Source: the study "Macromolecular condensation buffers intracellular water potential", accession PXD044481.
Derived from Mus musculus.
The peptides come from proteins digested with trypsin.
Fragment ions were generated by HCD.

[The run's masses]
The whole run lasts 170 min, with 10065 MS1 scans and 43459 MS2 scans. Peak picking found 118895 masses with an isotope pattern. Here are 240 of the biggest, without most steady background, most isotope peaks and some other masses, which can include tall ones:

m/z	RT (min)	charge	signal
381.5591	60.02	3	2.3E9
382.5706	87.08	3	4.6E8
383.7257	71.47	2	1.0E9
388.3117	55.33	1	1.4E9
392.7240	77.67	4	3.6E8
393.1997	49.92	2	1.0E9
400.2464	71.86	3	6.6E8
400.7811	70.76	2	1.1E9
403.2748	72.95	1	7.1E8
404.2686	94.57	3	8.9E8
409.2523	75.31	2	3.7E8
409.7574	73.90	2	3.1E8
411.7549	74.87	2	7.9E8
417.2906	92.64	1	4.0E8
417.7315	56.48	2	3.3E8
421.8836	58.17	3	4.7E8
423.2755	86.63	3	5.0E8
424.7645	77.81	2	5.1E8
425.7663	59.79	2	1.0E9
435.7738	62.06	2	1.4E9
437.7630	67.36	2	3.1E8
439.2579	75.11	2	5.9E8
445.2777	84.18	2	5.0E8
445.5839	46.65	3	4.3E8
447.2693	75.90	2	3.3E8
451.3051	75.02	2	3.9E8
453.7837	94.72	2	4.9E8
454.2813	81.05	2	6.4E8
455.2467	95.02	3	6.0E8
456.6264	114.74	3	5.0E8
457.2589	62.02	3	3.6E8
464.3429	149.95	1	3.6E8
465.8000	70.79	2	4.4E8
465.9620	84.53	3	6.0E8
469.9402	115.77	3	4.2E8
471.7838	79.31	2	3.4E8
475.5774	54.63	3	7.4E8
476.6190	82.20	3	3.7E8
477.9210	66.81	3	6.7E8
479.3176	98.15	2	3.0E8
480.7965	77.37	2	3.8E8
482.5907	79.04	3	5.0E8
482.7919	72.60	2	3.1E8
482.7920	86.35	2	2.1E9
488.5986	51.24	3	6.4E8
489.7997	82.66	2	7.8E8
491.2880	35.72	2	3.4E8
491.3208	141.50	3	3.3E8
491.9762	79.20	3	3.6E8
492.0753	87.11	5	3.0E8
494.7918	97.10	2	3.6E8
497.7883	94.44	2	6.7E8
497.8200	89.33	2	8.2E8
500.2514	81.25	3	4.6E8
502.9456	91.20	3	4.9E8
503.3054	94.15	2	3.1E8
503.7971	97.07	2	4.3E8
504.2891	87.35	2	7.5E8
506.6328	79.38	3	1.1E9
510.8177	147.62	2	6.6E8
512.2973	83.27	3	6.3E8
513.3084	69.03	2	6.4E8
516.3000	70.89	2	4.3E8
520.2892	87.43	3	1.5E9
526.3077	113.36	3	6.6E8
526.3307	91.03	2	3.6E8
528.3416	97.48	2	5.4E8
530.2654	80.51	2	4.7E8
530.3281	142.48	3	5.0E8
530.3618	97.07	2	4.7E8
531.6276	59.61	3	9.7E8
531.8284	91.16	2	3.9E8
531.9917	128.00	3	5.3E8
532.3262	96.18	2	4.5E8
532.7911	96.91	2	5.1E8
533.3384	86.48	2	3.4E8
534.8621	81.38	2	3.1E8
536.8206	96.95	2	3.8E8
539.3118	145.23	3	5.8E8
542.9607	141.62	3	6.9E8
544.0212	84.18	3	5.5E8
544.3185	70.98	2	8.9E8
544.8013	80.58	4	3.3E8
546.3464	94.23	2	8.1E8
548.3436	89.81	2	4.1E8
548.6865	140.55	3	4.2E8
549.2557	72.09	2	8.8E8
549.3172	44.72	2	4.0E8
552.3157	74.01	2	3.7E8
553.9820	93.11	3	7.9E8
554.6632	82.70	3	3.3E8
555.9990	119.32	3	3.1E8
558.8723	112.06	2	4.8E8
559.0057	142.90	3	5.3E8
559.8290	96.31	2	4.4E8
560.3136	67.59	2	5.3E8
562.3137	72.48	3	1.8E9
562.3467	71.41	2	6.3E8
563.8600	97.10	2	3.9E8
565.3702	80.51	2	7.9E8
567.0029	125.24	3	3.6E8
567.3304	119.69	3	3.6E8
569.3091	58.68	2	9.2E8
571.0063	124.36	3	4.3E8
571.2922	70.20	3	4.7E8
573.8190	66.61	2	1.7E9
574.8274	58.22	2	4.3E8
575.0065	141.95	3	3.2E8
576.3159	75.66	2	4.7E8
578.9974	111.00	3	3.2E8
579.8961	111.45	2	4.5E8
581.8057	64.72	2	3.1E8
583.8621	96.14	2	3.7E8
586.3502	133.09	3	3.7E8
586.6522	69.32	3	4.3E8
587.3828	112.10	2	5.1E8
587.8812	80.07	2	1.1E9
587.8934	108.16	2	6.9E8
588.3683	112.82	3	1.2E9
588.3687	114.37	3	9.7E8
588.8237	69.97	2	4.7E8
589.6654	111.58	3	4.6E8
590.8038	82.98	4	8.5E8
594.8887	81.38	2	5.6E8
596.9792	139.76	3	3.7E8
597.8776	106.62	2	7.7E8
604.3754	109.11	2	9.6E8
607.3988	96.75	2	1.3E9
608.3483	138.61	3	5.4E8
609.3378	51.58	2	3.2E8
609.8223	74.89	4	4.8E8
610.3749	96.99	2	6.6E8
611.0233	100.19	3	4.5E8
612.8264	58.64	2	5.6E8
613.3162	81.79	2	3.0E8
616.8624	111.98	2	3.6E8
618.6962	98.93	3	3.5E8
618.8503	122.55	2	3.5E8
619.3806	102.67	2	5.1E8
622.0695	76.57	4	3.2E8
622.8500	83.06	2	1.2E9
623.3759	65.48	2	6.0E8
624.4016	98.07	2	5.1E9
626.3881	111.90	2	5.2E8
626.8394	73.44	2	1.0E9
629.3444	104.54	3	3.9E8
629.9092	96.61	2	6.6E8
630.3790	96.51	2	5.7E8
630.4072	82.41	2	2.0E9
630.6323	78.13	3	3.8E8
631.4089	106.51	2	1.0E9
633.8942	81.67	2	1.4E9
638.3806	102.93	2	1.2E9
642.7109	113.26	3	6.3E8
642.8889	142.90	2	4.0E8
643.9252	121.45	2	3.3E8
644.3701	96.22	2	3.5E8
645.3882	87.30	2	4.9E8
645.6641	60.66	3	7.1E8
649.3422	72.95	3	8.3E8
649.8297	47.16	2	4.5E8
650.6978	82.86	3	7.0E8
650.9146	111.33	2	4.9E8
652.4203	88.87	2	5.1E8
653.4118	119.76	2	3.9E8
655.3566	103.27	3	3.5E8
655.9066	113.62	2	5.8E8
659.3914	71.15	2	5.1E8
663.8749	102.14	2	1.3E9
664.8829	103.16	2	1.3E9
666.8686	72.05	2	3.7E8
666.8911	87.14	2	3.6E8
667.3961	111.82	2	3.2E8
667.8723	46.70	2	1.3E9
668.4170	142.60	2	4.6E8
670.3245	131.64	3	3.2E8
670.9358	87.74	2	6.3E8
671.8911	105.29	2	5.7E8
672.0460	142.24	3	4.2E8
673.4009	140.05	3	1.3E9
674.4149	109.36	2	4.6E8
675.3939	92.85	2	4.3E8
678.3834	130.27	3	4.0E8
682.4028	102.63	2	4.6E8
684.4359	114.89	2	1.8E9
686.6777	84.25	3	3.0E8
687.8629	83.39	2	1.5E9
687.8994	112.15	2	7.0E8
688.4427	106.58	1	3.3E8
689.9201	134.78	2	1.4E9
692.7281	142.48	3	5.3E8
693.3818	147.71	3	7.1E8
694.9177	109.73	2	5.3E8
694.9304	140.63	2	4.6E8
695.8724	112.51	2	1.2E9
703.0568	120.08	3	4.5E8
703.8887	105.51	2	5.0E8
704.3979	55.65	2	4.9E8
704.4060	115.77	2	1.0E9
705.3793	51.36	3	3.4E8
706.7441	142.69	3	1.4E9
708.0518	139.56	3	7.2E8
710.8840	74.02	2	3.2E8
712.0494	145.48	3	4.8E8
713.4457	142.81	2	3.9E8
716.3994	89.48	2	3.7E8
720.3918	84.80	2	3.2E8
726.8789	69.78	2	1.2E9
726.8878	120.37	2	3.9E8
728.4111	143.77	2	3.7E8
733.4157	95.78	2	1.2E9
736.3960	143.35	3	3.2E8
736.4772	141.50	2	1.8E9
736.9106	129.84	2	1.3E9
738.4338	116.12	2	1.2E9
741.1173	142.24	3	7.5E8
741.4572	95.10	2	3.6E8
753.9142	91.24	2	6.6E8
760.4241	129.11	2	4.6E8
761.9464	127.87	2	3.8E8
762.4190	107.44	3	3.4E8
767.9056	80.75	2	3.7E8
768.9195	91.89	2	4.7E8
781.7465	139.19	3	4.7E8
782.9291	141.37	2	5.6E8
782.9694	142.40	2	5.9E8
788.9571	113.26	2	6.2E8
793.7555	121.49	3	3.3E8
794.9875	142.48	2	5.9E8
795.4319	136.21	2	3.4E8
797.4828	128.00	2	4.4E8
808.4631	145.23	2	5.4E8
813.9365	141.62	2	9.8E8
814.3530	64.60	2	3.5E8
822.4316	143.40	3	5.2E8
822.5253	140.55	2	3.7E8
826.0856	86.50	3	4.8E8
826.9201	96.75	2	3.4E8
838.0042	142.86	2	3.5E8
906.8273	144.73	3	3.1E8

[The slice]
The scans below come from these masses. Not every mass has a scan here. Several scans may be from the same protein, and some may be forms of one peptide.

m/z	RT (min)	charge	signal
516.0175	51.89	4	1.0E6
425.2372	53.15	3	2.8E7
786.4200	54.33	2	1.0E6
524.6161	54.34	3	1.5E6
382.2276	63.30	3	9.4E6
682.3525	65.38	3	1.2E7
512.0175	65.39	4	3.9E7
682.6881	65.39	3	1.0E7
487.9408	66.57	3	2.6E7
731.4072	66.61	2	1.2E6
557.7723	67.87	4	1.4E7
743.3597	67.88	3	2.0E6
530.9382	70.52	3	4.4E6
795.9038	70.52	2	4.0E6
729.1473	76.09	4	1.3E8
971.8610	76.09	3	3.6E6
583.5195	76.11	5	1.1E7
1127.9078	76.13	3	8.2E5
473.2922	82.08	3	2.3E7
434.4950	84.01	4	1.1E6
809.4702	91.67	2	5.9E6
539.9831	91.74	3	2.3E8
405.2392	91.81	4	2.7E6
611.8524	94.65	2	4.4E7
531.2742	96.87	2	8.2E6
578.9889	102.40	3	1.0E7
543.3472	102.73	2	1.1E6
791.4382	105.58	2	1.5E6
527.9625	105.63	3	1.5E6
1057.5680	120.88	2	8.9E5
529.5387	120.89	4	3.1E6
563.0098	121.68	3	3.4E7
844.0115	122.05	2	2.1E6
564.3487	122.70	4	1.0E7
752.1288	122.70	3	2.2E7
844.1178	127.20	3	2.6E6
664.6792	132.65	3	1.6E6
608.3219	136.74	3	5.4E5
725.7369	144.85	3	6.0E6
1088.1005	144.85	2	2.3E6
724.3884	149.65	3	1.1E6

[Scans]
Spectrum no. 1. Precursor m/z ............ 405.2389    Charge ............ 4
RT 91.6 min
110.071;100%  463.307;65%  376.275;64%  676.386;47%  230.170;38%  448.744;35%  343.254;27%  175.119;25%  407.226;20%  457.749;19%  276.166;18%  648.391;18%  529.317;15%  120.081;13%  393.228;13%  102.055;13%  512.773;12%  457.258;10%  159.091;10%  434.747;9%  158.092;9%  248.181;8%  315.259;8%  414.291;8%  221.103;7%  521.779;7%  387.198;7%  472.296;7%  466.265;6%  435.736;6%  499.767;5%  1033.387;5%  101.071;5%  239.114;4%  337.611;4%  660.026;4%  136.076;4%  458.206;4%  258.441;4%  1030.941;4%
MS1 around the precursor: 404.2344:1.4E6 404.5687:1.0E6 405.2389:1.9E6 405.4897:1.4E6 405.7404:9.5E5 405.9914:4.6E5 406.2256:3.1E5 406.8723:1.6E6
Likeliest peptide: [TMT6plex]-LEGFHTQISK[TMT6plex] 99%
Source protein: Proteasome activator complex subunit 1 (Psme1, P97371)
Annotation: 101.07 = Imm-Q, 102.06 = Imm-E, 110.07 = Imm-H, 120.08 = Imm-F, 221.10 = HT-H2O internal, 230.17 = whole tag, 239.11 = HT internal, 315.26 = a1+, 343.25 = b1+, 376.28 = y1+, 407.23 = b5++, 448.74 = b6-H2O++, 457.75 = b6++, 463.31 = y2+, 472.30 = b2+, 512.77 = b7-H2O++, 521.78 = b7++, 529.32 = b3+, 648.39 = a4+, 676.39 = b4+

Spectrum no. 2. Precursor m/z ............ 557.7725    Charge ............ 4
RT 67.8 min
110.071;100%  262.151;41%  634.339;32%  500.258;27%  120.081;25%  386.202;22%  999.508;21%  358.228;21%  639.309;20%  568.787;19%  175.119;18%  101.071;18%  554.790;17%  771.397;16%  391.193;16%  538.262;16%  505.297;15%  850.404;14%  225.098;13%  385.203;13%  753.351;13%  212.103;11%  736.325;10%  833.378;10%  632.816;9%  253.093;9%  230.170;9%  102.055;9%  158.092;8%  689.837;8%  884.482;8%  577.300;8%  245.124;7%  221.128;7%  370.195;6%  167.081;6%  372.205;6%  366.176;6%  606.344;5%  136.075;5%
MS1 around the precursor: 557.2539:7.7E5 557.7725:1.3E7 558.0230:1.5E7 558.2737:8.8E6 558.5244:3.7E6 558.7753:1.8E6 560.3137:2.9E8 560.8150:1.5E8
Likeliest peptide: [TMT6plex]-QFEHLN[Deamidated]HQNPNTFESR 99%
Source protein: Nucleobindin-2 (Nucb2, P81117)
Annotation: 101.07 = Imm-Q, 102.06 = Imm-E, 110.07 = Imm-H, 120.08 = Imm-F, 158.09 = y1-NH3+, 175.12 = y1+, 212.10 = NP internal, 225.10 = N[Deamidated]H-CO internal, 230.17 = whole tag, 245.12 = y2-NH3+, 253.09 = N[Deamidated]H internal, 262.15 = y2+, 358.23 = b1+, 366.18 = HLN[Deamidated] internal, 386.20 = b4++, 391.19 = y3+, 500.26 = b6++, 505.30 = b2+, 538.26 = y4+, 568.79 = b7++, 606.34 = a3+, 632.82 = b8++, 634.34 = b3+, 639.31 = y5+, 689.84 = b9++, 736.33 = y6-NH3+, 753.35 = y6+, 771.40 = b4+, 833.38 = y7-NH3+, 850.40 = y7+, 884.48 = b5+, 999.51 = b6+

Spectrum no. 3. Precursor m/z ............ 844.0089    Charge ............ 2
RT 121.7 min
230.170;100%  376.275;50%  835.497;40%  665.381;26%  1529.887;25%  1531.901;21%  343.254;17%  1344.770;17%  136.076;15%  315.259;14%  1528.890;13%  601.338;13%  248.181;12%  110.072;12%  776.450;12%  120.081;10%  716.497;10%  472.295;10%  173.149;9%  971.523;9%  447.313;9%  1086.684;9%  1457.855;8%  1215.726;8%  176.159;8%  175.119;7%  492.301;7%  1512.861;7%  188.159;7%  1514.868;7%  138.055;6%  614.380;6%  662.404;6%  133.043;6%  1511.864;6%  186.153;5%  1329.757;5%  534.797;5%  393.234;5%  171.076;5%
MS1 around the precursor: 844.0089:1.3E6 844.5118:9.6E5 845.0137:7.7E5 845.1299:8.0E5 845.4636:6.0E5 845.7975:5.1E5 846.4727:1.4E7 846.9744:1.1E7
Likeliest peptide: [TMT6plex]-IEELQEALRK[TMT6plex] 99%
Source protein: Protein Hook homolog 3 (Hook3, Q8BUK6)
Annotation: 230.17 = whole tag, 315.26 = a1+, 343.25 = b1+, 376.28 = y1+, 472.30 = b2+, 601.34 = b3+, 716.50 = y4+, 835.50 = parent-NH3++, 971.52 = b6+, 1086.68 = y7+, 1215.73 = y8+, 1344.77 = y9+

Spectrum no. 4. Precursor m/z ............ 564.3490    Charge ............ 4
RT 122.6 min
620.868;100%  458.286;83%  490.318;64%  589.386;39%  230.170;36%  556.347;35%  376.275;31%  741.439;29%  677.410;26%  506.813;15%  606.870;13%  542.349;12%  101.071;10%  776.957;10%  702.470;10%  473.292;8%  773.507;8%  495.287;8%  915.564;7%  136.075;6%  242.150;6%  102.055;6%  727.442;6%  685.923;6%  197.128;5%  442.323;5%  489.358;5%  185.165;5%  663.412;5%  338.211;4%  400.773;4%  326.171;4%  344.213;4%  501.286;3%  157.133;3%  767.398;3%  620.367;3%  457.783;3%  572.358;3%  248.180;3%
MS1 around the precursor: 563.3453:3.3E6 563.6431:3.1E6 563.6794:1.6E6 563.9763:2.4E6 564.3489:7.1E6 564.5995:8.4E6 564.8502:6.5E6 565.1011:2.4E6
Likeliest peptide: [TMT6plex]-NVK[TMT6plex]DPVEIQALVNK[TMT6plex] 99%
Source protein: LYR motif-containing protein 4 (Lyrm4, Q8K215)
Annotation: 101.07 = Imm-Q, 102.06 = Imm-E, 197.13 = PV internal, 230.17 = whole tag, 242.15 = IQ internal, 326.17 = PVE internal, 344.21 = b1+, 376.28 = y1+, 400.77 = b3++, 458.29 = b4++, 473.29 = y2-NH3+, 490.32 = y2+, 506.81 = b5++, 556.35 = b6++, 572.36 = VK[TMT6plex]D internal, 589.39 = y3+, 620.87 = b7++, 677.41 = b8++, 702.47 = y4+, 741.44 = b9++, 773.51 = y5+, 776.96 = b10++, 915.56 = b4+

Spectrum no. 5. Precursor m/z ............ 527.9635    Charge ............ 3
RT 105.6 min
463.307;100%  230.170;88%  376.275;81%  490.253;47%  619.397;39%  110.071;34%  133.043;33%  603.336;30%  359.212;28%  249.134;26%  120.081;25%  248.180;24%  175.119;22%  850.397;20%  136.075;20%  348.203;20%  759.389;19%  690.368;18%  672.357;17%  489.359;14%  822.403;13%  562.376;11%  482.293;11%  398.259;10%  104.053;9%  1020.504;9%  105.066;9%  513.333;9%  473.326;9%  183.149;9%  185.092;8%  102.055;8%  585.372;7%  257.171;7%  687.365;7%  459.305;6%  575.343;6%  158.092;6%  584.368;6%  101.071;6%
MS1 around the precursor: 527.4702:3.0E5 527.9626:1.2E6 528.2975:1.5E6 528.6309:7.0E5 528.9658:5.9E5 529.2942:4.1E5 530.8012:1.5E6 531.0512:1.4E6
Likeliest peptide: [TMT6plex]-EMISC[Carbamidomethyl]LGVSK[TMT6plex] 99%
Source protein: DNA repair protein RAD50 (Rad50, P70388)
Annotation: 102.06 = Imm-E, 104.05 = Imm-M, 133.04 = Imm-C(cam), 230.17 = whole tag, 359.21 = b1+, 376.28 = y1+, 463.31 = y2+, 490.25 = b2+, 562.38 = y3+, 575.34 = a3+, 603.34 = b3+, 619.40 = y4+, 672.36 = b4-H2O+, 690.37 = b4+, 822.40 = a5+, 850.40 = b5+, 1020.50 = b7+

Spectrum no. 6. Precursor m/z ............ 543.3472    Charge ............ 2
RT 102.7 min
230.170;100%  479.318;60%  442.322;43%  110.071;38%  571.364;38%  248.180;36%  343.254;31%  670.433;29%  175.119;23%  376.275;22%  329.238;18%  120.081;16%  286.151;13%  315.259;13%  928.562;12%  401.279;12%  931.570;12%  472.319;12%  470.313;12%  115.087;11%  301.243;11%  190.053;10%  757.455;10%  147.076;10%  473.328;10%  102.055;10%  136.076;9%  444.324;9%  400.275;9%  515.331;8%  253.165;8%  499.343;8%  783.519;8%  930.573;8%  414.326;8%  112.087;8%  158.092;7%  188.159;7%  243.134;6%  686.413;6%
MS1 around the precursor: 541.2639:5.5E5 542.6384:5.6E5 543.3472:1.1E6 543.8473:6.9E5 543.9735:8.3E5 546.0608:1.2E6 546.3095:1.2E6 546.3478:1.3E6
Likeliest peptide: [TMT6plex]-VLEVLRQ 95%
Source protein: Protein C-mannosyl-transferase DPY19L1 (Dpy19l1, A6X919)
Annotation: 102.06 = Imm-E, 112.09 = Imm-R-NH3, 147.08 = y1+, 230.17 = whole tag, 286.15 = y2-NH3+, 301.24 = a1+, 329.24 = b1+, 414.33 = a2+, 442.32 = b2+, 470.31 = b6++, 515.33 = y4+, 571.36 = b3+, 670.43 = b4+, 757.46 = y6+, 783.52 = b5+

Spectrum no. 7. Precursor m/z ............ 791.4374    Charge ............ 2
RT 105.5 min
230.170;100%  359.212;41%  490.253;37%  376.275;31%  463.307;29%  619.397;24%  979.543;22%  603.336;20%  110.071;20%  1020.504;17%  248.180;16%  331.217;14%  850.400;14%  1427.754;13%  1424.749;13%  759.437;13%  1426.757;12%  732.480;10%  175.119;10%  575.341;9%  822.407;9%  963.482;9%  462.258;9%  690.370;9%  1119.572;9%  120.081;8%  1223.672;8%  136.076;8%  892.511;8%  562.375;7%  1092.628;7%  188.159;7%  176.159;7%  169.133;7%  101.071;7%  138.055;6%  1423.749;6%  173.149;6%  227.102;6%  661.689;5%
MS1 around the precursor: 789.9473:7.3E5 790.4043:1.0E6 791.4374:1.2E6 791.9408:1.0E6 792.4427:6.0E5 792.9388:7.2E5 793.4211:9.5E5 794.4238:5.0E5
The same neutral mass as scan 5, in a different charge state and at about the same time. Recurring here: scan 5's b3+, b4+, b5+, b7+, y1+, y2+, y3+ and y4+.
Likeliest peptide: [TMT6plex]-EMISC[Carbamidomethyl]LGVSK[TMT6plex] 99%
Source protein: DNA repair protein RAD50 (Rad50, P70388)
Annotation: 230.17 = whole tag, 331.22 = a1+, 359.21 = b1+, 376.28 = y1+, 462.26 = a2+, 463.31 = y2+, 490.25 = b2+, 562.38 = y3+, 575.34 = a3+, 603.34 = b3+, 619.40 = y4+, 690.37 = b4+, 732.48 = y5+, 822.41 = a5+, 850.40 = b5+, 892.51 = y6+, 963.48 = b6+, 979.54 = y7+, 1020.50 = b7+, 1092.63 = y8+, 1119.57 = b8+, 1223.67 = y9+

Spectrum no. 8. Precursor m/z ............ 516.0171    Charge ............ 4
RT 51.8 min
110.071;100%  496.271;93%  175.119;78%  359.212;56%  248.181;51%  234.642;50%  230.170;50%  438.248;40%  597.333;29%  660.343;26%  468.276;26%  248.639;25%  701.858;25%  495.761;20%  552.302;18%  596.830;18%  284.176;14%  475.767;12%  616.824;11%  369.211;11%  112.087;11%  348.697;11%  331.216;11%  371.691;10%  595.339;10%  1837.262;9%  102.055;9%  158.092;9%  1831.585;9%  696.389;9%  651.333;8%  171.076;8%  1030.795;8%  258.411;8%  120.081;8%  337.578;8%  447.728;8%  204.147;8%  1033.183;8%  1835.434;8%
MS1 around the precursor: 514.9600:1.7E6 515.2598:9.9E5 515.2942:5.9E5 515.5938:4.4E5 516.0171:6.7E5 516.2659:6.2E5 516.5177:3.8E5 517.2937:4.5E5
Likeliest peptide: [TMT6plex]-EHVM[Oxidation]SEIDNNK[TMT6plex]DR 99%
Source protein: Nucleobindin-2 (Nucb2, P81117)
Annotation: 102.06 = Imm-E, 110.07 = Imm-H, 112.09 = Imm-R-NH3, 158.09 = y1-NH3+, 175.12 = y1+, 230.17 = whole tag, 248.64 = b2++, 331.22 = a1+, 359.21 = b1+, 371.69 = b4++, 438.25 = y5++, 468.28 = a2+, 495.76 = y6++, 496.27 = b2+, 552.30 = y7++, 595.34 = b3+, 616.82 = y8++, 651.33 = y9-H2O++, 660.34 = y9++

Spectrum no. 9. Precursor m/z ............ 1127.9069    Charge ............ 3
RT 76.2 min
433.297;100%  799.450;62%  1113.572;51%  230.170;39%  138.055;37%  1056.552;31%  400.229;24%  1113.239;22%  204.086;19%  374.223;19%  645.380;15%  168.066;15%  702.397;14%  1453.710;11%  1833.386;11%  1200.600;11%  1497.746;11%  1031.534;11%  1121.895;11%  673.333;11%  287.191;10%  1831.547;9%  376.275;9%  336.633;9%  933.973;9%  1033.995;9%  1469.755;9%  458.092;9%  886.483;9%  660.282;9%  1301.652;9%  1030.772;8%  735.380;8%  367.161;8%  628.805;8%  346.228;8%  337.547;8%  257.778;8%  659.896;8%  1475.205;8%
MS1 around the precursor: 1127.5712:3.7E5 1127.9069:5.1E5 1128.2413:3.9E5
Likeliest peptide: [TMT6plex]-DPAQC[Carbamidomethyl]AAIAERLM[Oxidation]HLTSDELNPNPDK[TMT6plex] with an M+1 precursor 55%
Source protein: NudC domain-containing protein 1 (Nudcd1, Q6PIP5), if the peptide is right
Annotation: 230.17 = whole tag, 376.28 = y1+, 400.23 = y5++, 702.40 = y4+, 799.45 = y5+, 1121.90 = parent-NH3+++

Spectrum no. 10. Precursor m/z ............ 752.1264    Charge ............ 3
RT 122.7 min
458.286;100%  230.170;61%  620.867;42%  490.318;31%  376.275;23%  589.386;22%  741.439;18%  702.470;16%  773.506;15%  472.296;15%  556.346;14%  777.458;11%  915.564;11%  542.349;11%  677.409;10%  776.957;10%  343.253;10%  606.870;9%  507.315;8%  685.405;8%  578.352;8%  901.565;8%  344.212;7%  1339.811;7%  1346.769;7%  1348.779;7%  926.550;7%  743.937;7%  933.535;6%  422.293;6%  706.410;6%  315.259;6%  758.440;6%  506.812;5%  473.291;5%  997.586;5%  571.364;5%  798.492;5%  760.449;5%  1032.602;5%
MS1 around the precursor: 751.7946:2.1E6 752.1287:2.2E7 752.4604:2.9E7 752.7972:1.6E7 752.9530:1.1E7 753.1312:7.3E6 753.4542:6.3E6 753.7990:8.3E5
Same neutral mass as scan 4, in a different charge state and at about the same time. Shared peaks include that scan's b8++, b9++, b10++, y1+, y2+, y3+, y4+ and y5+.
Likeliest peptide: [TMT6plex]-NVK[TMT6plex]DPVEIQALVNK[TMT6plex] 99%
Source protein: LYR motif-containing protein 4 (Lyrm4, Q8K215)
Annotation: 230.17 = whole tag, 344.21 = b1+, 376.28 = y1+, 458.29 = b4++, 473.29 = y2-NH3+, 490.32 = y2+, 506.81 = b5++, 556.35 = b6++, 589.39 = y3+, 620.87 = b7++, 677.41 = b8++, 702.47 = y4+, 741.44 = b9++, 773.51 = y5+, 776.96 = b10++, 777.46 = b10++ 13C, 901.57 = y6+, 915.56 = b4+, 1339.81 = y10+
Likely also present: [TMT6plex]-LEVNLQAMK[TMT6plex] (2+, m/z 752.45): 472.30 = b2+, 507.32 = y2+, 571.36 = b3+, 578.35 = y3+, 685.41 = b4+, 706.41 = y4+, 798.49 = b5+, 926.55 = b6+, 933.54 = y6+, 997.59 = b7+, 1032.60 = y7+

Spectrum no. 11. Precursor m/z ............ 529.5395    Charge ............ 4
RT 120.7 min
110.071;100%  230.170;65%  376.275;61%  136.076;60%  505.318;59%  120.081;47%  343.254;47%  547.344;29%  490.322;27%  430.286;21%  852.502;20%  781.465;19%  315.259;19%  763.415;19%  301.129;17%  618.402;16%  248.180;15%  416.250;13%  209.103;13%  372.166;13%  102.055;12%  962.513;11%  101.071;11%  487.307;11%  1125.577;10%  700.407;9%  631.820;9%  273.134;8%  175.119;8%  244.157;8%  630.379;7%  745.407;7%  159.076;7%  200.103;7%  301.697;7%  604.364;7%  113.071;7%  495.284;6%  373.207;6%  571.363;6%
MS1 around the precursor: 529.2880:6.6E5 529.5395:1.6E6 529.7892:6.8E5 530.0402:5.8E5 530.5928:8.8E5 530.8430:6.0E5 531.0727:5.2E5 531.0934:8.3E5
Likeliest peptide: [TMT6plex]-LFGTDAQYHAYIEK[TMT6plex] with an M+1 precursor 99%
Source protein: Methylsterol monooxygenase 1 (Msmo1, Q9CRA4)
Annotation: 101.07 = Imm-Q, 102.06 = Imm-E, 110.07 = Imm-H, 120.08 = Imm-F, 136.08 = Imm-Y, 159.08 = GT internal, 200.10 = AQ internal, 209.10 = HA internal, 230.17 = whole tag, 244.16 = y2-H2O++, 273.13 = YH-CO internal, 301.13 = YH internal, 315.26 = a1+, 343.25 = b1+, 372.17 = YHA internal, 376.28 = y1+, 487.31 = y2-H2O+, 490.32 = b2+, 495.28 = y6++, 505.32 = y2+, 547.34 = b3+, 618.40 = y3+, 630.38 = b4-H2O+, 631.82 = b9++, 745.41 = b5-H2O+, 763.42 = b5+, 781.47 = y4+, 852.50 = y5+, 962.51 = b7+, 1125.58 = b8+

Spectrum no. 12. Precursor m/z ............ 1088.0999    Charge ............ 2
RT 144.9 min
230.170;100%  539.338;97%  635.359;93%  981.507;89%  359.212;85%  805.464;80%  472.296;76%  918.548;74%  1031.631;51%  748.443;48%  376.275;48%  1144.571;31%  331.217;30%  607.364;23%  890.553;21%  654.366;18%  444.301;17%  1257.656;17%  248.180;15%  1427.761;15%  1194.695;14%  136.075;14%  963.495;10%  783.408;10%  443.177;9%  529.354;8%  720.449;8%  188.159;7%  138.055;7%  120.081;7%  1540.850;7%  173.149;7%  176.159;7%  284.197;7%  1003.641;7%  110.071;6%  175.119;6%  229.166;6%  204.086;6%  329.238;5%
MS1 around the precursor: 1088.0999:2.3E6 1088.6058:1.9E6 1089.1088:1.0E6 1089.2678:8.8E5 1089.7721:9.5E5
Likeliest peptide: [TMT6plex]-ELYLGLLYPTEDYK[TMT6plex] 99%
Source protein: Trafficking protein particle complex subunit 2-like protein (Trappc2l, Q9JME7)
Annotation: 136.08 = Imm-Y, 230.17 = whole tag, 284.20 = LGL internal, 331.22 = a1+, 359.21 = b1+, 376.28 = y1+, 443.18 = PTED internal, 444.30 = a2+, 472.30 = b2+, 539.34 = y2+, 607.36 = a3+, 635.36 = b3+, 654.37 = y3+, 720.45 = a4+, 748.44 = b4+, 783.41 = y4+, 805.46 = b5+, 890.55 = a6+, 918.55 = b6+, 963.50 = y6-H2O+, 981.51 = y6+, 1003.64 = a7+, 1031.63 = b7+, 1144.57 = y7+, 1194.70 = b8+, 1257.66 = y8+, 1427.76 = y10+, 1540.85 = y11+

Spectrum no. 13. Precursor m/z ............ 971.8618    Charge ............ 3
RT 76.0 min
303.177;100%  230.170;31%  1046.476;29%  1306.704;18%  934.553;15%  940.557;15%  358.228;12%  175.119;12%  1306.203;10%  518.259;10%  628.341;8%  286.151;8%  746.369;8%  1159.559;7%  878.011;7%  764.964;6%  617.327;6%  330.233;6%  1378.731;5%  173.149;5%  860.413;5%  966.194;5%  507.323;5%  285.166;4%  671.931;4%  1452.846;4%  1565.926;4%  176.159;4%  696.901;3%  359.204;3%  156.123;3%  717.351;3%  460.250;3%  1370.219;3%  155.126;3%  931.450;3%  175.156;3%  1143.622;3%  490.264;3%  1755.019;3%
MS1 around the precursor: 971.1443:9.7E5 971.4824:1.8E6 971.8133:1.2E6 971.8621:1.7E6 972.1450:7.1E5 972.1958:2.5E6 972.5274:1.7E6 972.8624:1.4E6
Likeliest peptide: [TMT6plex]-QC[Carbamidomethyl]VENADLPEGEK[TMT6plex]K[TMT6plex]PIDQR 99%
Source protein: 26S proteasome non-ATPase regulatory subunit 1 (Psmd1, Q3TXS7)
Annotation: 175.12 = y1+, 230.17 = whole tag, 285.17 = y2-H2O+, 286.15 = y2-NH3+, 303.18 = y2+, 330.23 = a1+, 358.23 = b1+, 490.26 = a2+, 518.26 = b2+, 617.33 = b3+, 628.34 = y5+, 671.93 = y7++, 746.37 = b4+, 764.96 = y9++, 860.41 = b5+, 878.01 = y11++, 931.45 = b6+, 934.55 = y12++, 1046.48 = b7+, 1143.62 = b14++, 1159.56 = b8+, 1306.20 = b17++, 1306.70 = b17++ 13C, 1370.22 = b18++, 1755.02 = y11+

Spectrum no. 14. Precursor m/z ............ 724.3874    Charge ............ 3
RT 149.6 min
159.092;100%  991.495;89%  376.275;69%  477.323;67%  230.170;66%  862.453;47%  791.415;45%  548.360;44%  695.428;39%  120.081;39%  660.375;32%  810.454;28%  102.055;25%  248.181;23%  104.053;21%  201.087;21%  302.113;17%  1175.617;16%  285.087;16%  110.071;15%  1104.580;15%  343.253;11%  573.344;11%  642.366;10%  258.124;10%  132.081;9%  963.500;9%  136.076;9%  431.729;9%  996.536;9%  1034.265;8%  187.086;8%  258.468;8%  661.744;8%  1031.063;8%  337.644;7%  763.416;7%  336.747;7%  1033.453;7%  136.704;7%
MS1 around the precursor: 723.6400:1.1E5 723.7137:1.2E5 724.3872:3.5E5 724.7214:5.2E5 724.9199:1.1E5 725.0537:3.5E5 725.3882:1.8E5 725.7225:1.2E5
Likeliest peptide: [TMT6plex]-LTESMAELAWDFATK[TMT6plex] 99%
Source protein: Acyl-CoA dehydrogenase family member 10 (Acad10, Q8K370)
Annotation: 102.06 = Imm-E, 104.05 = Imm-M, 120.08 = Imm-F, 159.09 = Imm-W, 201.09 = AE internal, 230.17 = whole tag, 258.12 = AW internal, 302.11 = WD internal, 343.25 = b1+, 376.28 = y1+, 477.32 = y2+, 548.36 = y3+, 573.34 = b3+, 642.37 = b4-H2O+, 660.38 = b4+, 695.43 = y4+, 763.42 = a5+, 791.42 = b5+, 810.45 = y5+, 862.45 = b6+, 963.50 = a7+, 991.50 = b7+, 996.54 = y6+, 1104.58 = b8+, 1175.62 = b9+

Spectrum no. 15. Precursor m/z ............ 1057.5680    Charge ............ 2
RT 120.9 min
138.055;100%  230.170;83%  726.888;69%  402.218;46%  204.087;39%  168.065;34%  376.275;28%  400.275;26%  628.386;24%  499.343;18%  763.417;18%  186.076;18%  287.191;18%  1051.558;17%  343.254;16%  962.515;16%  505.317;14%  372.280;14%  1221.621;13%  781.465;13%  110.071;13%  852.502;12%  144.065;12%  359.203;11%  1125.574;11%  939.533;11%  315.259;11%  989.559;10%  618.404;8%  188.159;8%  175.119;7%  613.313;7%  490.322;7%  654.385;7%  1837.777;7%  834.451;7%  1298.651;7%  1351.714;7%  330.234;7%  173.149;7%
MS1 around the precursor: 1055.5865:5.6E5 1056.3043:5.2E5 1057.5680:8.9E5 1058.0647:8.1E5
Likeliest peptide: [TMT6plex]-LFGTDAQYHAYIEK[TMT6plex] 99%
Source protein: Methylsterol monooxygenase 1 (Msmo1, Q9CRA4)
Annotation: 110.07 = Imm-H, 230.17 = whole tag, 315.26 = a1+, 343.25 = b1+, 376.28 = y1+, 490.32 = b2+, 505.32 = y2+, 618.40 = y3+, 763.42 = b5+, 781.47 = y4+, 834.45 = b6+, 852.50 = y5+, 962.52 = b7+, 989.56 = y6+, 1125.57 = b8+, 1351.71 = y9+

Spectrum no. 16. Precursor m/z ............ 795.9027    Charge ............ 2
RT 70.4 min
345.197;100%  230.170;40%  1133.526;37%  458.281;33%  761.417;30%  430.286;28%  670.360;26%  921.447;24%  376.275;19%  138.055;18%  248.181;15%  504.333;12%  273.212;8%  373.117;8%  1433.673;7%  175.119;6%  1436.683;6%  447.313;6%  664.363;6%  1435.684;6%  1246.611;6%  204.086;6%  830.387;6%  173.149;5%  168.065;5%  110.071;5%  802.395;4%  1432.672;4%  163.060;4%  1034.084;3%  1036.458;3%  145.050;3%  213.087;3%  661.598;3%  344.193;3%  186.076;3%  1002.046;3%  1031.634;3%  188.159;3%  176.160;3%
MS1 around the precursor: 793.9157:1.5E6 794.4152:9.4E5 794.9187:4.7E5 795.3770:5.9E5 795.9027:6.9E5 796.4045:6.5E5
Likeliest peptide: [TMT6plex]-DIPDC[Carbamidomethyl]PC[Carbamidomethyl]GAK[TMT6plex] 99%
Source protein: Programmed cell death protein 2 (Pdcd2, P46718)
Annotation: 213.09 = PD internal, 230.17 = whole tag, 345.20 = b1+, 373.12 = PDC[Carbamidomethyl] internal, 376.28 = y1+, 430.29 = a2+, 447.31 = y2+, 458.28 = b2+, 504.33 = y3+, 664.36 = y4+, 670.36 = b4+, 761.42 = y5+, 802.40 = a5+, 830.39 = b5+, 921.45 = y6+, 1133.53 = y8+, 1246.61 = y9+

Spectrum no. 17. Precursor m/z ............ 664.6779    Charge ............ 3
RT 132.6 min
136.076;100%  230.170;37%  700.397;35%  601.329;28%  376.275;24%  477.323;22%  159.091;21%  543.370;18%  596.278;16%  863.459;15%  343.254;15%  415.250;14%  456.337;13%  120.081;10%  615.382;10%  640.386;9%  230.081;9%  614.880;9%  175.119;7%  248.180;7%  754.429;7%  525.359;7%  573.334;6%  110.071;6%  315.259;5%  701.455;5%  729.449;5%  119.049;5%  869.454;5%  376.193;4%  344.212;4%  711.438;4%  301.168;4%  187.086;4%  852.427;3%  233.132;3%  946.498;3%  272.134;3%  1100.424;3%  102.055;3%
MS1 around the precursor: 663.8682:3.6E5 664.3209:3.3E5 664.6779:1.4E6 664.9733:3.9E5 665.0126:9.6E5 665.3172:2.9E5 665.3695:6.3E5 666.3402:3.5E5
Likeliest peptide: [TMT6plex]-NAWVYM[Oxidation]LDNYTK[TMT6plex] 99%
Source protein: Methylsterol monooxygenase 1 (Msmo1, Q9CRA4)
Annotation: 136.08 = Imm-Y, 159.09 = Imm-W, 230.17 = whole tag, 344.21 = b1+, 376.28 = y1+, 415.25 = b2+, 477.32 = y2+, 573.33 = a3+, 601.33 = b3+, 640.39 = y3+, 700.40 = b4+, 754.43 = y4+, 852.43 = y5-NH3+, 863.46 = b5+, 869.45 = y5+, 946.50 = b6-CH4SO+

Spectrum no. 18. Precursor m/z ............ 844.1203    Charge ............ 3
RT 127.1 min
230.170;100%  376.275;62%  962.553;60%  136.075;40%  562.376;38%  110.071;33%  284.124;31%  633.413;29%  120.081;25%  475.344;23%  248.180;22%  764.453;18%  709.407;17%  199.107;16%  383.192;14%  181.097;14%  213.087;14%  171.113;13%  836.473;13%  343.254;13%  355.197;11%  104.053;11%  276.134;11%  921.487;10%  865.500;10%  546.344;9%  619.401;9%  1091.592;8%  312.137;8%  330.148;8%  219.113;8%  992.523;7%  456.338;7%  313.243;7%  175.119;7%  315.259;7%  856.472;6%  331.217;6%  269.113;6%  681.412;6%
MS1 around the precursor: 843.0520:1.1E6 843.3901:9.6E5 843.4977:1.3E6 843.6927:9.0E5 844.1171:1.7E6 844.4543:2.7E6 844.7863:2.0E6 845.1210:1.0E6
Likeliest peptide: YSTK[TMT6plex]PDAVFAGAMPTMASVK[TMT6plex] 99%
Source protein: Protein C-mannosyl-transferase DPY19L1 (Dpy19l1, A6X919)
Annotation: 104.05 = Imm-M, 120.08 = Imm-F, 136.08 = Imm-Y, 171.11 = AV internal, 181.10 = PT-H2O internal, 199.11 = PT internal, 213.09 = PD internal, 219.11 = FA internal, 230.17 = whole tag, 276.13 = FAG internal, 284.12 = PDA internal, 312.14 = MPT-H2O internal, 330.15 = MPT internal, 376.28 = y1+, 383.19 = PDAV internal, 475.34 = y2+, 546.34 = STK[TMT6plex] internal, 562.38 = y3+, 633.41 = y4+, 681.41 = a4+, 709.41 = b4+, 764.45 = y5+, 865.50 = y6+, 921.49 = b6+, 962.55 = y7+, 992.52 = b7+, 1091.59 = b8+

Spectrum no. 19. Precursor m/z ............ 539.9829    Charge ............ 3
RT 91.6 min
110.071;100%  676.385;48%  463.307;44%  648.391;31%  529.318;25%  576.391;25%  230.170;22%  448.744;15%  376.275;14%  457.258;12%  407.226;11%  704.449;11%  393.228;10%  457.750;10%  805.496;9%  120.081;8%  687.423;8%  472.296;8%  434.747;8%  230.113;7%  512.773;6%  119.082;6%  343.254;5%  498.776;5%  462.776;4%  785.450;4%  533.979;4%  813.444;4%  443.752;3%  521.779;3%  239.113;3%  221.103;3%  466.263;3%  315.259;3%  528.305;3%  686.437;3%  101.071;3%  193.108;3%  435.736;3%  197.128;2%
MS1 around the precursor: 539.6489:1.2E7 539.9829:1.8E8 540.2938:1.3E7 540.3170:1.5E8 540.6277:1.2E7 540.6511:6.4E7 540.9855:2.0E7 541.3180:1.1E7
The same neutral mass as scan 1, at another charge and at about the same time. Shared peaks include scan 1's b2+, b3+, b4+, b5++, b6++, b7++, y1+ and y2+.
Likeliest peptide: [TMT6plex]-LEGFHTQISK[TMT6plex] 99%
Source protein: Proteasome activator complex subunit 1 (Psme1, P97371)
Annotation: 101.07 = Imm-Q, 110.07 = Imm-H, 120.08 = Imm-F, 221.10 = HT-H2O internal, 230.11 = TQ internal, 230.17 = whole tag, 239.11 = HT internal, 315.26 = a1+, 343.25 = b1+, 376.28 = y1+, 407.23 = b5++, 448.74 = b6-H2O++, 457.75 = b6++, 462.78 = y6-H2O++, 463.31 = y2+, 472.30 = b2+, 512.77 = b7-H2O++, 521.78 = b7++, 529.32 = b3+, 533.98 = parent-H2O+++, 576.39 = y3+, 648.39 = a4+, 676.39 = b4+, 686.44 = y4-H2O+, 687.42 = y4-NH3+, 704.45 = y4+, 785.45 = a5+, 805.50 = y5+, 813.44 = b5+

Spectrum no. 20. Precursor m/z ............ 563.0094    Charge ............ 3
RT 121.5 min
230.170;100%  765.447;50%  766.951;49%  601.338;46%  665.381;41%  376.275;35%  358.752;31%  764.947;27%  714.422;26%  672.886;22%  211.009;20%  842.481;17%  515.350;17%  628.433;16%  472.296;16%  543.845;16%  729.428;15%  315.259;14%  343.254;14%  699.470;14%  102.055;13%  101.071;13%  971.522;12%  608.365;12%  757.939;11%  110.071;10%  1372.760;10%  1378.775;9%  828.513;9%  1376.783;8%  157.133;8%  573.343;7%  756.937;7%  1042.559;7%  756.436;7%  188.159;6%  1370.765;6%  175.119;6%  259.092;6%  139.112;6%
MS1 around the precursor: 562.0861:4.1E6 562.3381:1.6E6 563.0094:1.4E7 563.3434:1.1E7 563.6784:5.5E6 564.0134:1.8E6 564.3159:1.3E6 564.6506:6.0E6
The same neutral mass as scan 3, at another charge and at about the same time. The peaks in common include scan 3's b1+, b2+, b3+, b6+ and y1+.
Likeliest peptide: [TMT6plex]-IEELQEALRK[TMT6plex] 99%
Source protein: Protein Hook homolog 3 (Hook3, Q8BUK6)
Annotation: 101.07 = Imm-Q, 102.06 = Imm-E, 230.17 = whole tag, 259.09 = EE internal, 315.26 = a1+, 343.25 = b1+, 358.75 = y4++, 376.28 = y1+, 472.30 = b2+, 515.35 = y2-NH3+, 543.85 = y7++, 573.34 = a3+, 601.34 = b3+, 608.37 = y8++, 628.43 = y3-NH3+, 672.89 = y9++, 699.47 = y4-NH3+, 714.42 = b4+, 828.51 = y5-NH3+, 842.48 = b5+, 971.52 = b6+, 1042.56 = b7+

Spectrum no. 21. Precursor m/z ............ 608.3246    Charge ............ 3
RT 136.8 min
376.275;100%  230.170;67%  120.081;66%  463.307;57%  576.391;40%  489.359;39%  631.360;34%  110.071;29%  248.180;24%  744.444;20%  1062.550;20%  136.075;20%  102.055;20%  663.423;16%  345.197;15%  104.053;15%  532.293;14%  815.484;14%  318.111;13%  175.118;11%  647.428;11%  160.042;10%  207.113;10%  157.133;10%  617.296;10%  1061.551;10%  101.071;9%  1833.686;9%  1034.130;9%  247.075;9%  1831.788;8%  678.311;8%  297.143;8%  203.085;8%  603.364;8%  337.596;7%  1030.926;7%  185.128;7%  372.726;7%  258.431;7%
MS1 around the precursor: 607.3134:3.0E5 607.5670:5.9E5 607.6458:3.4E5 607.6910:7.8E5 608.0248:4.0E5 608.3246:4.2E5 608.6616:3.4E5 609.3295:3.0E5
Likeliest peptide: [TMT6plex]-TWTAADMAAQITRR with an M+2 precursor 55%
Source protein: H-2 class I histocompatibility antigen, D-B alpha chain (H2-D1, P01899) (or a close relative), if the peptide is right
Annotation: 101.07 = Imm-Q, 104.05 = Imm-M, 175.12 = y1+, 230.17 = whole tag, 372.73 = y6++, 744.44 = y6+, 815.48 = y7+, 1061.55 = y9+, 1062.55 = y9+ 13C

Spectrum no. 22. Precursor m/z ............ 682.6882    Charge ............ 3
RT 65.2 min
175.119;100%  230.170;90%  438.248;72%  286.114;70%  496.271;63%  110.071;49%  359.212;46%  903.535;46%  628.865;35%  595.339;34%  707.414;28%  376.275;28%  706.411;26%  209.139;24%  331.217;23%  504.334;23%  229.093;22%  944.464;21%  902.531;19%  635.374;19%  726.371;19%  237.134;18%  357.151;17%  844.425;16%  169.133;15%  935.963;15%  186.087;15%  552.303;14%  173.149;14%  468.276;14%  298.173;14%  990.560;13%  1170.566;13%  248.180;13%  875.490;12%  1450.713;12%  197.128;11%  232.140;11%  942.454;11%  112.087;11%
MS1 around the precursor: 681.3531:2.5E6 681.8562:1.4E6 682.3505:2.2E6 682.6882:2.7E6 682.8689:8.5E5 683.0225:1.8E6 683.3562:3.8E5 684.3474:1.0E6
Likeliest peptide: [TMT6plex]-EHVMSEIDNNK[TMT6plex]DR with an M+1 precursor 99%
Source protein: Nucleobindin-2 (Nucb2, P81117)
Annotation: 110.07 = Imm-H, 112.09 = Imm-R-NH3, 175.12 = y1+, 209.14 = HV-CO internal, 229.09 = NN internal, 230.17 = whole tag, 237.13 = HV internal, 298.17 = b3++, 331.22 = a1+, 359.21 = b1+, 438.25 = y5++, 468.28 = a2+, 496.27 = b2+, 552.30 = y7++, 595.34 = b3+, 875.49 = y5+, 935.96 = b12++, 942.45 = b6+, 1170.57 = b8+, 1450.71 = y10+

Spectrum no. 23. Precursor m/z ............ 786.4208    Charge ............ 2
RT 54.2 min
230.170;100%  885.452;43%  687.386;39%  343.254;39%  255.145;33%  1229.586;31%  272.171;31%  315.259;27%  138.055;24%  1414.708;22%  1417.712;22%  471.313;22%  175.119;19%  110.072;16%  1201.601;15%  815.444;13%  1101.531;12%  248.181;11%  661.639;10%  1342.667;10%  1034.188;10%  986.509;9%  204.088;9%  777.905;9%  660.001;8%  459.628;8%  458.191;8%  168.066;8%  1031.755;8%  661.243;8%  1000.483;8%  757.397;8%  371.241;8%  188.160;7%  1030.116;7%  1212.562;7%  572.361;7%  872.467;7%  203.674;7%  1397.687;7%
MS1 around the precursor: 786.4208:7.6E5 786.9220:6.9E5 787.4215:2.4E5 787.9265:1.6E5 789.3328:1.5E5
Likeliest peptide: [TMT6plex]-IQTDQGNTNVPR 99%
Source protein: Putative gag-pol protein (gag-pol, A0A346I7J8)
Annotation: 175.12 = y1+, 230.17 = whole tag, 255.15 = y2-NH3+, 272.17 = y2+, 315.26 = a1+, 343.25 = b1+, 371.24 = y3+, 471.31 = b2+, 572.36 = b3+, 687.39 = b4+, 757.40 = y7+, 777.91 = parent-NH3++, 815.44 = b5+, 872.47 = b6+, 885.45 = y8+, 986.51 = b7+, 1000.48 = y9+, 1101.53 = y10+, 1201.60 = b9+, 1212.56 = y11-NH3+, 1229.59 = y11+

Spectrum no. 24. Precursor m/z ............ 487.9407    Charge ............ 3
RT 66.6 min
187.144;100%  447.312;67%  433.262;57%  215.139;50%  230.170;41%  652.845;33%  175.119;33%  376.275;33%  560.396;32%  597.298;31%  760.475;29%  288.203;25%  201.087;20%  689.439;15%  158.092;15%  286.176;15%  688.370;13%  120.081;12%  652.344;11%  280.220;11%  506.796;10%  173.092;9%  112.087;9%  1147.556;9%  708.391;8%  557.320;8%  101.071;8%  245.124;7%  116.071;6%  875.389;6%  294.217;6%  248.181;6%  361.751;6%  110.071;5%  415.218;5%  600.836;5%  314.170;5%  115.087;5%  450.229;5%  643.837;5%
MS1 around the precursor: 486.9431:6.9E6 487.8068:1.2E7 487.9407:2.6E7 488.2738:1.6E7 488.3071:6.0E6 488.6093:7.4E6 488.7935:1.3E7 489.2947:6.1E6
Likeliest peptide: [TMT6plex]-K[TMT6plex]YDFTSSR 99%
Source protein: Very-long-chain enoyl-CoA reductase (Tecr, Q9CY27)
Annotation: 112.09 = Imm-R-NH3, 120.08 = Imm-F, 158.09 = y1-NH3+, 175.12 = y1+, 230.17 = whole tag, 245.12 = y2-NH3+, 294.22 = b1++, 433.26 = b3++, 450.23 = y4+, 506.80 = b4++, 557.32 = b5++, 597.30 = y5+, 600.84 = b6++, 875.39 = y7+

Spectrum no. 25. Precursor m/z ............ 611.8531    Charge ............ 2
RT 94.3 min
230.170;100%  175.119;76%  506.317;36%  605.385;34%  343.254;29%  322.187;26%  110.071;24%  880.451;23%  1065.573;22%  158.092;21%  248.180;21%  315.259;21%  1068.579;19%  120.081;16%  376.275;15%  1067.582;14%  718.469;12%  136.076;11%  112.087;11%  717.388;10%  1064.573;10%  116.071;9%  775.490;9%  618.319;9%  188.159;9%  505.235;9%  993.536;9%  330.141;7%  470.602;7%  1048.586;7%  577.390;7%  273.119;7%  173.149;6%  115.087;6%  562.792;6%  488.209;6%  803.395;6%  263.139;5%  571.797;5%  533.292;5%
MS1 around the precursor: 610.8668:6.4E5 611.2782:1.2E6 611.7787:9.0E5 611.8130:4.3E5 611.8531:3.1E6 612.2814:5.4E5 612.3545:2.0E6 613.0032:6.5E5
Likeliest peptide: [TMT6plex]-LYVIGTGDR 99%
Source protein: NudC domain-containing protein 1 (Nudcd1, Q6PIP5)
Annotation: 112.09 = Imm-R-NH3, 136.08 = Imm-Y, 158.09 = y1-NH3+, 175.12 = y1+, 230.17 = whole tag, 263.14 = YV internal, 273.12 = y2-NH3+, 315.26 = a1+, 330.14 = y3-NH3+, 343.25 = b1+, 488.21 = y5-NH3+, 505.24 = y5+, 506.32 = b2+, 577.39 = a3+, 605.39 = b3+, 618.32 = y6+, 717.39 = y7+, 718.47 = b4+, 775.49 = b5+, 880.45 = y8+, 1048.59 = b8+

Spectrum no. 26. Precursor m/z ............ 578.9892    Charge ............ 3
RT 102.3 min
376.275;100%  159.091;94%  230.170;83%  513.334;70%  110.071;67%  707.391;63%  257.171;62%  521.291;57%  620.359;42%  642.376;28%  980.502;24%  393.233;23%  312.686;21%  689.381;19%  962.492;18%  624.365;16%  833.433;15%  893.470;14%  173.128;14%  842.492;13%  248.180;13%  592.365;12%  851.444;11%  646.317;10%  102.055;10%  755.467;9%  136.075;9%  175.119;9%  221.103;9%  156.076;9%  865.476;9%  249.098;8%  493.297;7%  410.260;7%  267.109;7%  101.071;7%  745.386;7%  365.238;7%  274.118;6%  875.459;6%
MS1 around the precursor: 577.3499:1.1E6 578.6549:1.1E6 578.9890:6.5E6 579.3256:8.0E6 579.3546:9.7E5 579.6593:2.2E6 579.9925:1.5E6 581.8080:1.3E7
Likeliest peptide: [TMT6plex]-YQVSWSLEHK[TMT6plex] 99%
Source protein: Translocon-associated protein subunit delta (Ssr4, Q62186)
Annotation: 101.07 = Imm-Q, 102.06 = Imm-E, 110.07 = Imm-H, 136.08 = Imm-Y, 159.09 = Imm-W, 230.17 = whole tag, 249.10 = EH-H2O internal, 257.17 = y2++, 267.11 = EH internal, 274.12 = SW internal, 312.69 = y3-H2O++, 365.24 = a1+, 376.28 = y1+, 393.23 = b1+, 493.30 = a2+, 513.33 = y2+, 521.29 = b2+, 592.37 = a3+, 620.36 = b3+, 624.37 = y3-H2O+, 642.38 = y3+, 689.38 = b4-H2O+, 707.39 = b4+, 755.47 = y4+, 842.49 = y5+, 865.48 = a5+, 875.46 = b5-H2O+, 893.47 = b5+, 962.49 = b6-H2O+, 980.50 = b6+

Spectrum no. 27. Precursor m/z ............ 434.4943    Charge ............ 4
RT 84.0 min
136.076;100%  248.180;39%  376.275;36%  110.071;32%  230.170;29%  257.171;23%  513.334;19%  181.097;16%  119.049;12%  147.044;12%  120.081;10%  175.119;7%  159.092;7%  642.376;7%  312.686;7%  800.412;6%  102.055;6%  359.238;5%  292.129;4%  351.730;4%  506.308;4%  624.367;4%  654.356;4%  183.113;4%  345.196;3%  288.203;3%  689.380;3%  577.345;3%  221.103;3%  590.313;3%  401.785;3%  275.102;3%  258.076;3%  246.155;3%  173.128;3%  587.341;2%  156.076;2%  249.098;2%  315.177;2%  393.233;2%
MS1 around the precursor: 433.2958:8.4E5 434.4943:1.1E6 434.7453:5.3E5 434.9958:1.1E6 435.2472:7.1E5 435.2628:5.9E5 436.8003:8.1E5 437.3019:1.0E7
The same neutral mass as scan 26, at another charge, but 18 min earlier. The peaks in common include that scan's b1+, y1+, y2+, y2++ and y3+.
Likeliest peptide: [TMT6plex]-YQVSWSLEHK[TMT6plex] 90%
Source protein: Translocon-associated protein subunit delta (Ssr4, Q62186)
Annotation: 102.06 = Imm-E, 110.07 = Imm-H, 136.08 = Imm-Y, 159.09 = Imm-W, 230.17 = whole tag, 257.17 = y2++, 312.69 = y3-H2O++, 376.28 = y1+, 393.23 = b1+, 513.33 = y2+, 624.37 = y3-H2O+, 642.38 = y3+, 689.38 = b4-H2O+

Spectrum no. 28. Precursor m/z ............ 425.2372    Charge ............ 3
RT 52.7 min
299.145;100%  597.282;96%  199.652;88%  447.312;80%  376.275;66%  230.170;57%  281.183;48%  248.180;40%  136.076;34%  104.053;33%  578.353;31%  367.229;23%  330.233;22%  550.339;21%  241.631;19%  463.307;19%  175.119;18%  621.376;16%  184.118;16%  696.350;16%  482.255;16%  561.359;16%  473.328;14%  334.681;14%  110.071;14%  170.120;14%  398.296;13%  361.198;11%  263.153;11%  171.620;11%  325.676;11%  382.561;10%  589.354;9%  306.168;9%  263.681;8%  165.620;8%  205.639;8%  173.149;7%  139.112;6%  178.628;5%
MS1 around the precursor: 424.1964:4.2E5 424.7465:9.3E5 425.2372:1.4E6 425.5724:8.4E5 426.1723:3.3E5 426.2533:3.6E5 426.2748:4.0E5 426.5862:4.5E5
Likeliest peptide: [TMT6plex]-HDDVMAK[TMT6plex] 99%
Source protein: 26S proteasome non-ATPase regulatory subunit 1 (Psmd1, Q3TXS7)
Annotation: 104.05 = Imm-M, 110.07 = Imm-H, 184.12 = b1++, 230.17 = whole tag, 241.63 = b2++, 299.15 = b3++, 367.23 = b1+, 376.28 = y1+, 447.31 = y2+, 482.26 = b2+, 578.35 = y3+, 597.28 = b3+, 696.35 = b4+

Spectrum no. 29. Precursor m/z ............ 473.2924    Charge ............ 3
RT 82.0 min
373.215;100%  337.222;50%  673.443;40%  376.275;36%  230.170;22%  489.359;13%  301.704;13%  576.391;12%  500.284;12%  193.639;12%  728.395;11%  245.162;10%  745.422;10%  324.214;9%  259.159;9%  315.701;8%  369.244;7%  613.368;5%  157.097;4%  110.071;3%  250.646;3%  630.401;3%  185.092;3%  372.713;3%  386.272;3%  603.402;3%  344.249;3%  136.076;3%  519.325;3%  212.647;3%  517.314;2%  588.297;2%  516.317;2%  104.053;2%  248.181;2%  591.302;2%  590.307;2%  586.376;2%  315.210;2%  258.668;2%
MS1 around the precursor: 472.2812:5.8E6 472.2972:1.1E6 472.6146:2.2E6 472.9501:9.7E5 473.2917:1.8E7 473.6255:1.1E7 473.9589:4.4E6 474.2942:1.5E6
Likeliest peptide: [TMT6plex]-RMLDPSIK[TMT6plex] 99%
Source protein: Methionine adenosyltransferase 2 subunit beta (Mat2b, Q99LB6)
Annotation: 104.05 = Imm-M, 157.10 = PS-CO internal, 185.09 = PS internal, 193.64 = b1++, 230.17 = whole tag, 250.65 = b2-NH3++, 259.16 = b2++, 315.70 = b3++, 337.22 = y4++, 373.22 = b4++, 376.28 = y1+, 386.27 = b1+, 489.36 = y2+, 500.28 = b2-NH3+, 517.31 = b2+, 576.39 = y3+, 613.37 = b3-NH3+, 630.40 = b3+, 673.44 = y4+, 728.40 = b4-NH3+, 745.42 = b4+

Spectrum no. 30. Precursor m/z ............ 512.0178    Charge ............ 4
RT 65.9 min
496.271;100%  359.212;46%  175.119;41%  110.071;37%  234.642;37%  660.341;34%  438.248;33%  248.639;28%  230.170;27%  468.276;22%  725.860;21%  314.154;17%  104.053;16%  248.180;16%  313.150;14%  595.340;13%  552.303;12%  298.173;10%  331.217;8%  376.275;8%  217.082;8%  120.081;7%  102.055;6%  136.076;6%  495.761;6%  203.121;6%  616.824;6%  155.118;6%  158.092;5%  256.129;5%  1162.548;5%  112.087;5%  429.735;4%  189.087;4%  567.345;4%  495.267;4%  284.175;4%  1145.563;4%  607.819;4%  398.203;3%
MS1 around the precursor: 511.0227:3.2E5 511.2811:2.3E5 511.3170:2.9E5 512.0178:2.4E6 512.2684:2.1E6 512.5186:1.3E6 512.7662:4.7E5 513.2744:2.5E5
Against scan 8, the neutral mass is about 16.00 Da lighter. The peaks in common include that scan's b2++, b3+, y1+, y5++, y6++, y7++, y8++ and y9++.
Likeliest peptide: [TMT6plex]-EHVMSEIDNNK[TMT6plex]DR 99%
Source protein: Nucleobindin-2 (Nucb2, P81117)
Annotation: 102.06 = Imm-E, 104.05 = Imm-M, 110.07 = Imm-H, 112.09 = Imm-R-NH3, 158.09 = y1-NH3+, 175.12 = y1+, 189.09 = SE-CO internal, 217.08 = SE internal, 230.17 = whole tag, 248.64 = b2++, 298.17 = b3++, 331.22 = a1+, 359.21 = b1+, 398.20 = b5-H2O++, 429.74 = y5-NH3++, 438.25 = y5++, 468.28 = a2+, 495.76 = y6++, 496.27 = b2+, 552.30 = y7++, 567.35 = a3+, 595.34 = b3+, 607.82 = y8-H2O++, 616.82 = y8++, 660.34 = y9++, 725.86 = y10++

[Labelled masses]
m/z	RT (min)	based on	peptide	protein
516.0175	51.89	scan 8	[TMT6plex]-EHVM[Oxidation]SEIDNNK[TMT6plex]DR	Nucb2
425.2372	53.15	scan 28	[TMT6plex]-HDDVMAK[TMT6plex]	Psmd1
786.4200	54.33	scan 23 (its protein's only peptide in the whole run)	[TMT6plex]-IQTDQGNTNVPR	gag-pol (rests on one peptide)
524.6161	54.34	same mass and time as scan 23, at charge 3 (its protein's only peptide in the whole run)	[TMT6plex]-IQTDQGNTNVPR	gag-pol (rests on one peptide)
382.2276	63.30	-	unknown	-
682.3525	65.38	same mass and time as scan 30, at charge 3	[TMT6plex]-EHVMSEIDNNK[TMT6plex]DR	Nucb2
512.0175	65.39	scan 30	[TMT6plex]-EHVMSEIDNNK[TMT6plex]DR	Nucb2
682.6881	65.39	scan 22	[TMT6plex]-EHVMSEIDNNK[TMT6plex]DR with an M+1 precursor	Nucb2
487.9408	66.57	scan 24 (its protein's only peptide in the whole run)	[TMT6plex]-K[TMT6plex]YDFTSSR	Tecr (rests on one peptide)
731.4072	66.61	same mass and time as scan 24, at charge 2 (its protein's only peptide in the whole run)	[TMT6plex]-K[TMT6plex]YDFTSSR	Tecr (rests on one peptide)
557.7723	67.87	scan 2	[TMT6plex]-QFEHLN[Deamidated]HQNPNTFESR	Nucb2
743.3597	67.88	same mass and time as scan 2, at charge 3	[TMT6plex]-QFEHLN[Deamidated]HQNPNTFESR	Nucb2
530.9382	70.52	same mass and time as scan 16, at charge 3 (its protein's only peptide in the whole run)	[TMT6plex]-DIPDC[Carbamidomethyl]PC[Carbamidomethyl]GAK[TMT6plex]	Pdcd2 (rests on one peptide)
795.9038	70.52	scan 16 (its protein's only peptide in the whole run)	[TMT6plex]-DIPDC[Carbamidomethyl]PC[Carbamidomethyl]GAK[TMT6plex]	Pdcd2 (rests on one peptide)
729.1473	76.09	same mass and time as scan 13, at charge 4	[TMT6plex]-QC[Carbamidomethyl]VENADLPEGEK[TMT6plex]K[TMT6plex]PIDQR	Psmd1
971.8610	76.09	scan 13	[TMT6plex]-QC[Carbamidomethyl]VENADLPEGEK[TMT6plex]K[TMT6plex]PIDQR	Psmd1
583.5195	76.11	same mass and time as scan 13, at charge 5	[TMT6plex]-QC[Carbamidomethyl]VENADLPEGEK[TMT6plex]K[TMT6plex]PIDQR	Psmd1
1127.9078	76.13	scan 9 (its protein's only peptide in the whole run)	[TMT6plex]-DPAQC[Carbamidomethyl]AAIAERLM[Oxidation]HLTSDELNPNPDK[TMT6plex] with an M+1 precursor (uncertain)	Nudcd1, if the peptide is right (rests on one peptide)
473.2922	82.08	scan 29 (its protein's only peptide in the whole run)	[TMT6plex]-RMLDPSIK[TMT6plex]	Mat2b (rests on one peptide)
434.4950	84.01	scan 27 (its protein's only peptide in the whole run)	[TMT6plex]-YQVSWSLEHK[TMT6plex]	Ssr4 (rests on one peptide)
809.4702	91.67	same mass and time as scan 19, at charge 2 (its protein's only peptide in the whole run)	[TMT6plex]-LEGFHTQISK[TMT6plex]	Psme1 (rests on one peptide)
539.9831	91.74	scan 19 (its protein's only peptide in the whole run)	[TMT6plex]-LEGFHTQISK[TMT6plex]	Psme1 (rests on one peptide)
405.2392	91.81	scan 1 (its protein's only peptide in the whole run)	[TMT6plex]-LEGFHTQISK[TMT6plex]	Psme1 (rests on one peptide)
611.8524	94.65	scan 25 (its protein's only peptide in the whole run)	[TMT6plex]-LYVIGTGDR	Nudcd1 (rests on one peptide)
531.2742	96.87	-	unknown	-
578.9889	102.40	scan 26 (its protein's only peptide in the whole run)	[TMT6plex]-YQVSWSLEHK[TMT6plex]	Ssr4 (rests on one peptide)
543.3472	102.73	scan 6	[TMT6plex]-VLEVLRQ	Dpy19l1
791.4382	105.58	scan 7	[TMT6plex]-EMISC[Carbamidomethyl]LGVSK[TMT6plex]	Rad50
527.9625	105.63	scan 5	[TMT6plex]-EMISC[Carbamidomethyl]LGVSK[TMT6plex]	Rad50
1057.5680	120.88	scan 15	[TMT6plex]-LFGTDAQYHAYIEK[TMT6plex]	Msmo1
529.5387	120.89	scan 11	[TMT6plex]-LFGTDAQYHAYIEK[TMT6plex] with an M+1 precursor	Msmo1
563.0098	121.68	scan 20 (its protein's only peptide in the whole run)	[TMT6plex]-IEELQEALRK[TMT6plex]	Hook3 (rests on one peptide)
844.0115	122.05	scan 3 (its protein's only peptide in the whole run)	[TMT6plex]-IEELQEALRK[TMT6plex]	Hook3 (rests on one peptide)
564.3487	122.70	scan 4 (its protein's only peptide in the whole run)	[TMT6plex]-NVK[TMT6plex]DPVEIQALVNK[TMT6plex]	Lyrm4 (rests on one peptide)
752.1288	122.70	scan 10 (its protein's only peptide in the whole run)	[TMT6plex]-NVK[TMT6plex]DPVEIQALVNK[TMT6plex]	Lyrm4 (rests on one peptide)
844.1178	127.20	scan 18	YSTK[TMT6plex]PDAVFAGAMPTMASVK[TMT6plex]	Dpy19l1
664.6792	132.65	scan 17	[TMT6plex]-NAWVYM[Oxidation]LDNYTK[TMT6plex]	Msmo1
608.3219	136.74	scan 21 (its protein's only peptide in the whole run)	[TMT6plex]-TWTAADMAAQITRR with an M+2 precursor (uncertain)	H2-D1 (or a close relative), if the peptide is right (rests on one peptide)
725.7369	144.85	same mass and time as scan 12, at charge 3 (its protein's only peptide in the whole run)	[TMT6plex]-ELYLGLLYPTEDYK[TMT6plex]	Trappc2l (rests on one peptide)
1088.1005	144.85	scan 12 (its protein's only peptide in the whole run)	[TMT6plex]-ELYLGLLYPTEDYK[TMT6plex]	Trappc2l (rests on one peptide)
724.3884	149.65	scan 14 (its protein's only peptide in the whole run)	[TMT6plex]-LTESMAELAWDFATK[TMT6plex]	Acad10 (rests on one peptide)

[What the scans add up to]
- Scans 2, 8, 22 and 30: 2 peptides of Nucleobindin-2 (Nucb2, P81117). These scans cover residues 138-153 and 299-311 of its 420 residues.
- Scans 6 and 18: 2 peptides of Protein C-mannosyl-transferase DPY19L1 (Dpy19l1, A6X919). These scans cover residues 615-634 and 740-746 of its 746 residues.
- Scans 11, 15 and 17: 2 peptides of Methylsterol monooxygenase 1 (Msmo1, Q9CRA4). These scans cover residues 35-46 and 271-284 of its 293 residues.
- Scans 13 and 28: 2 peptides of 26S proteasome non-ATPase regulatory subunit 1 (Psmd1, Q3TXS7). These scans cover residues 111-129 and 721-727 of its 953 residues.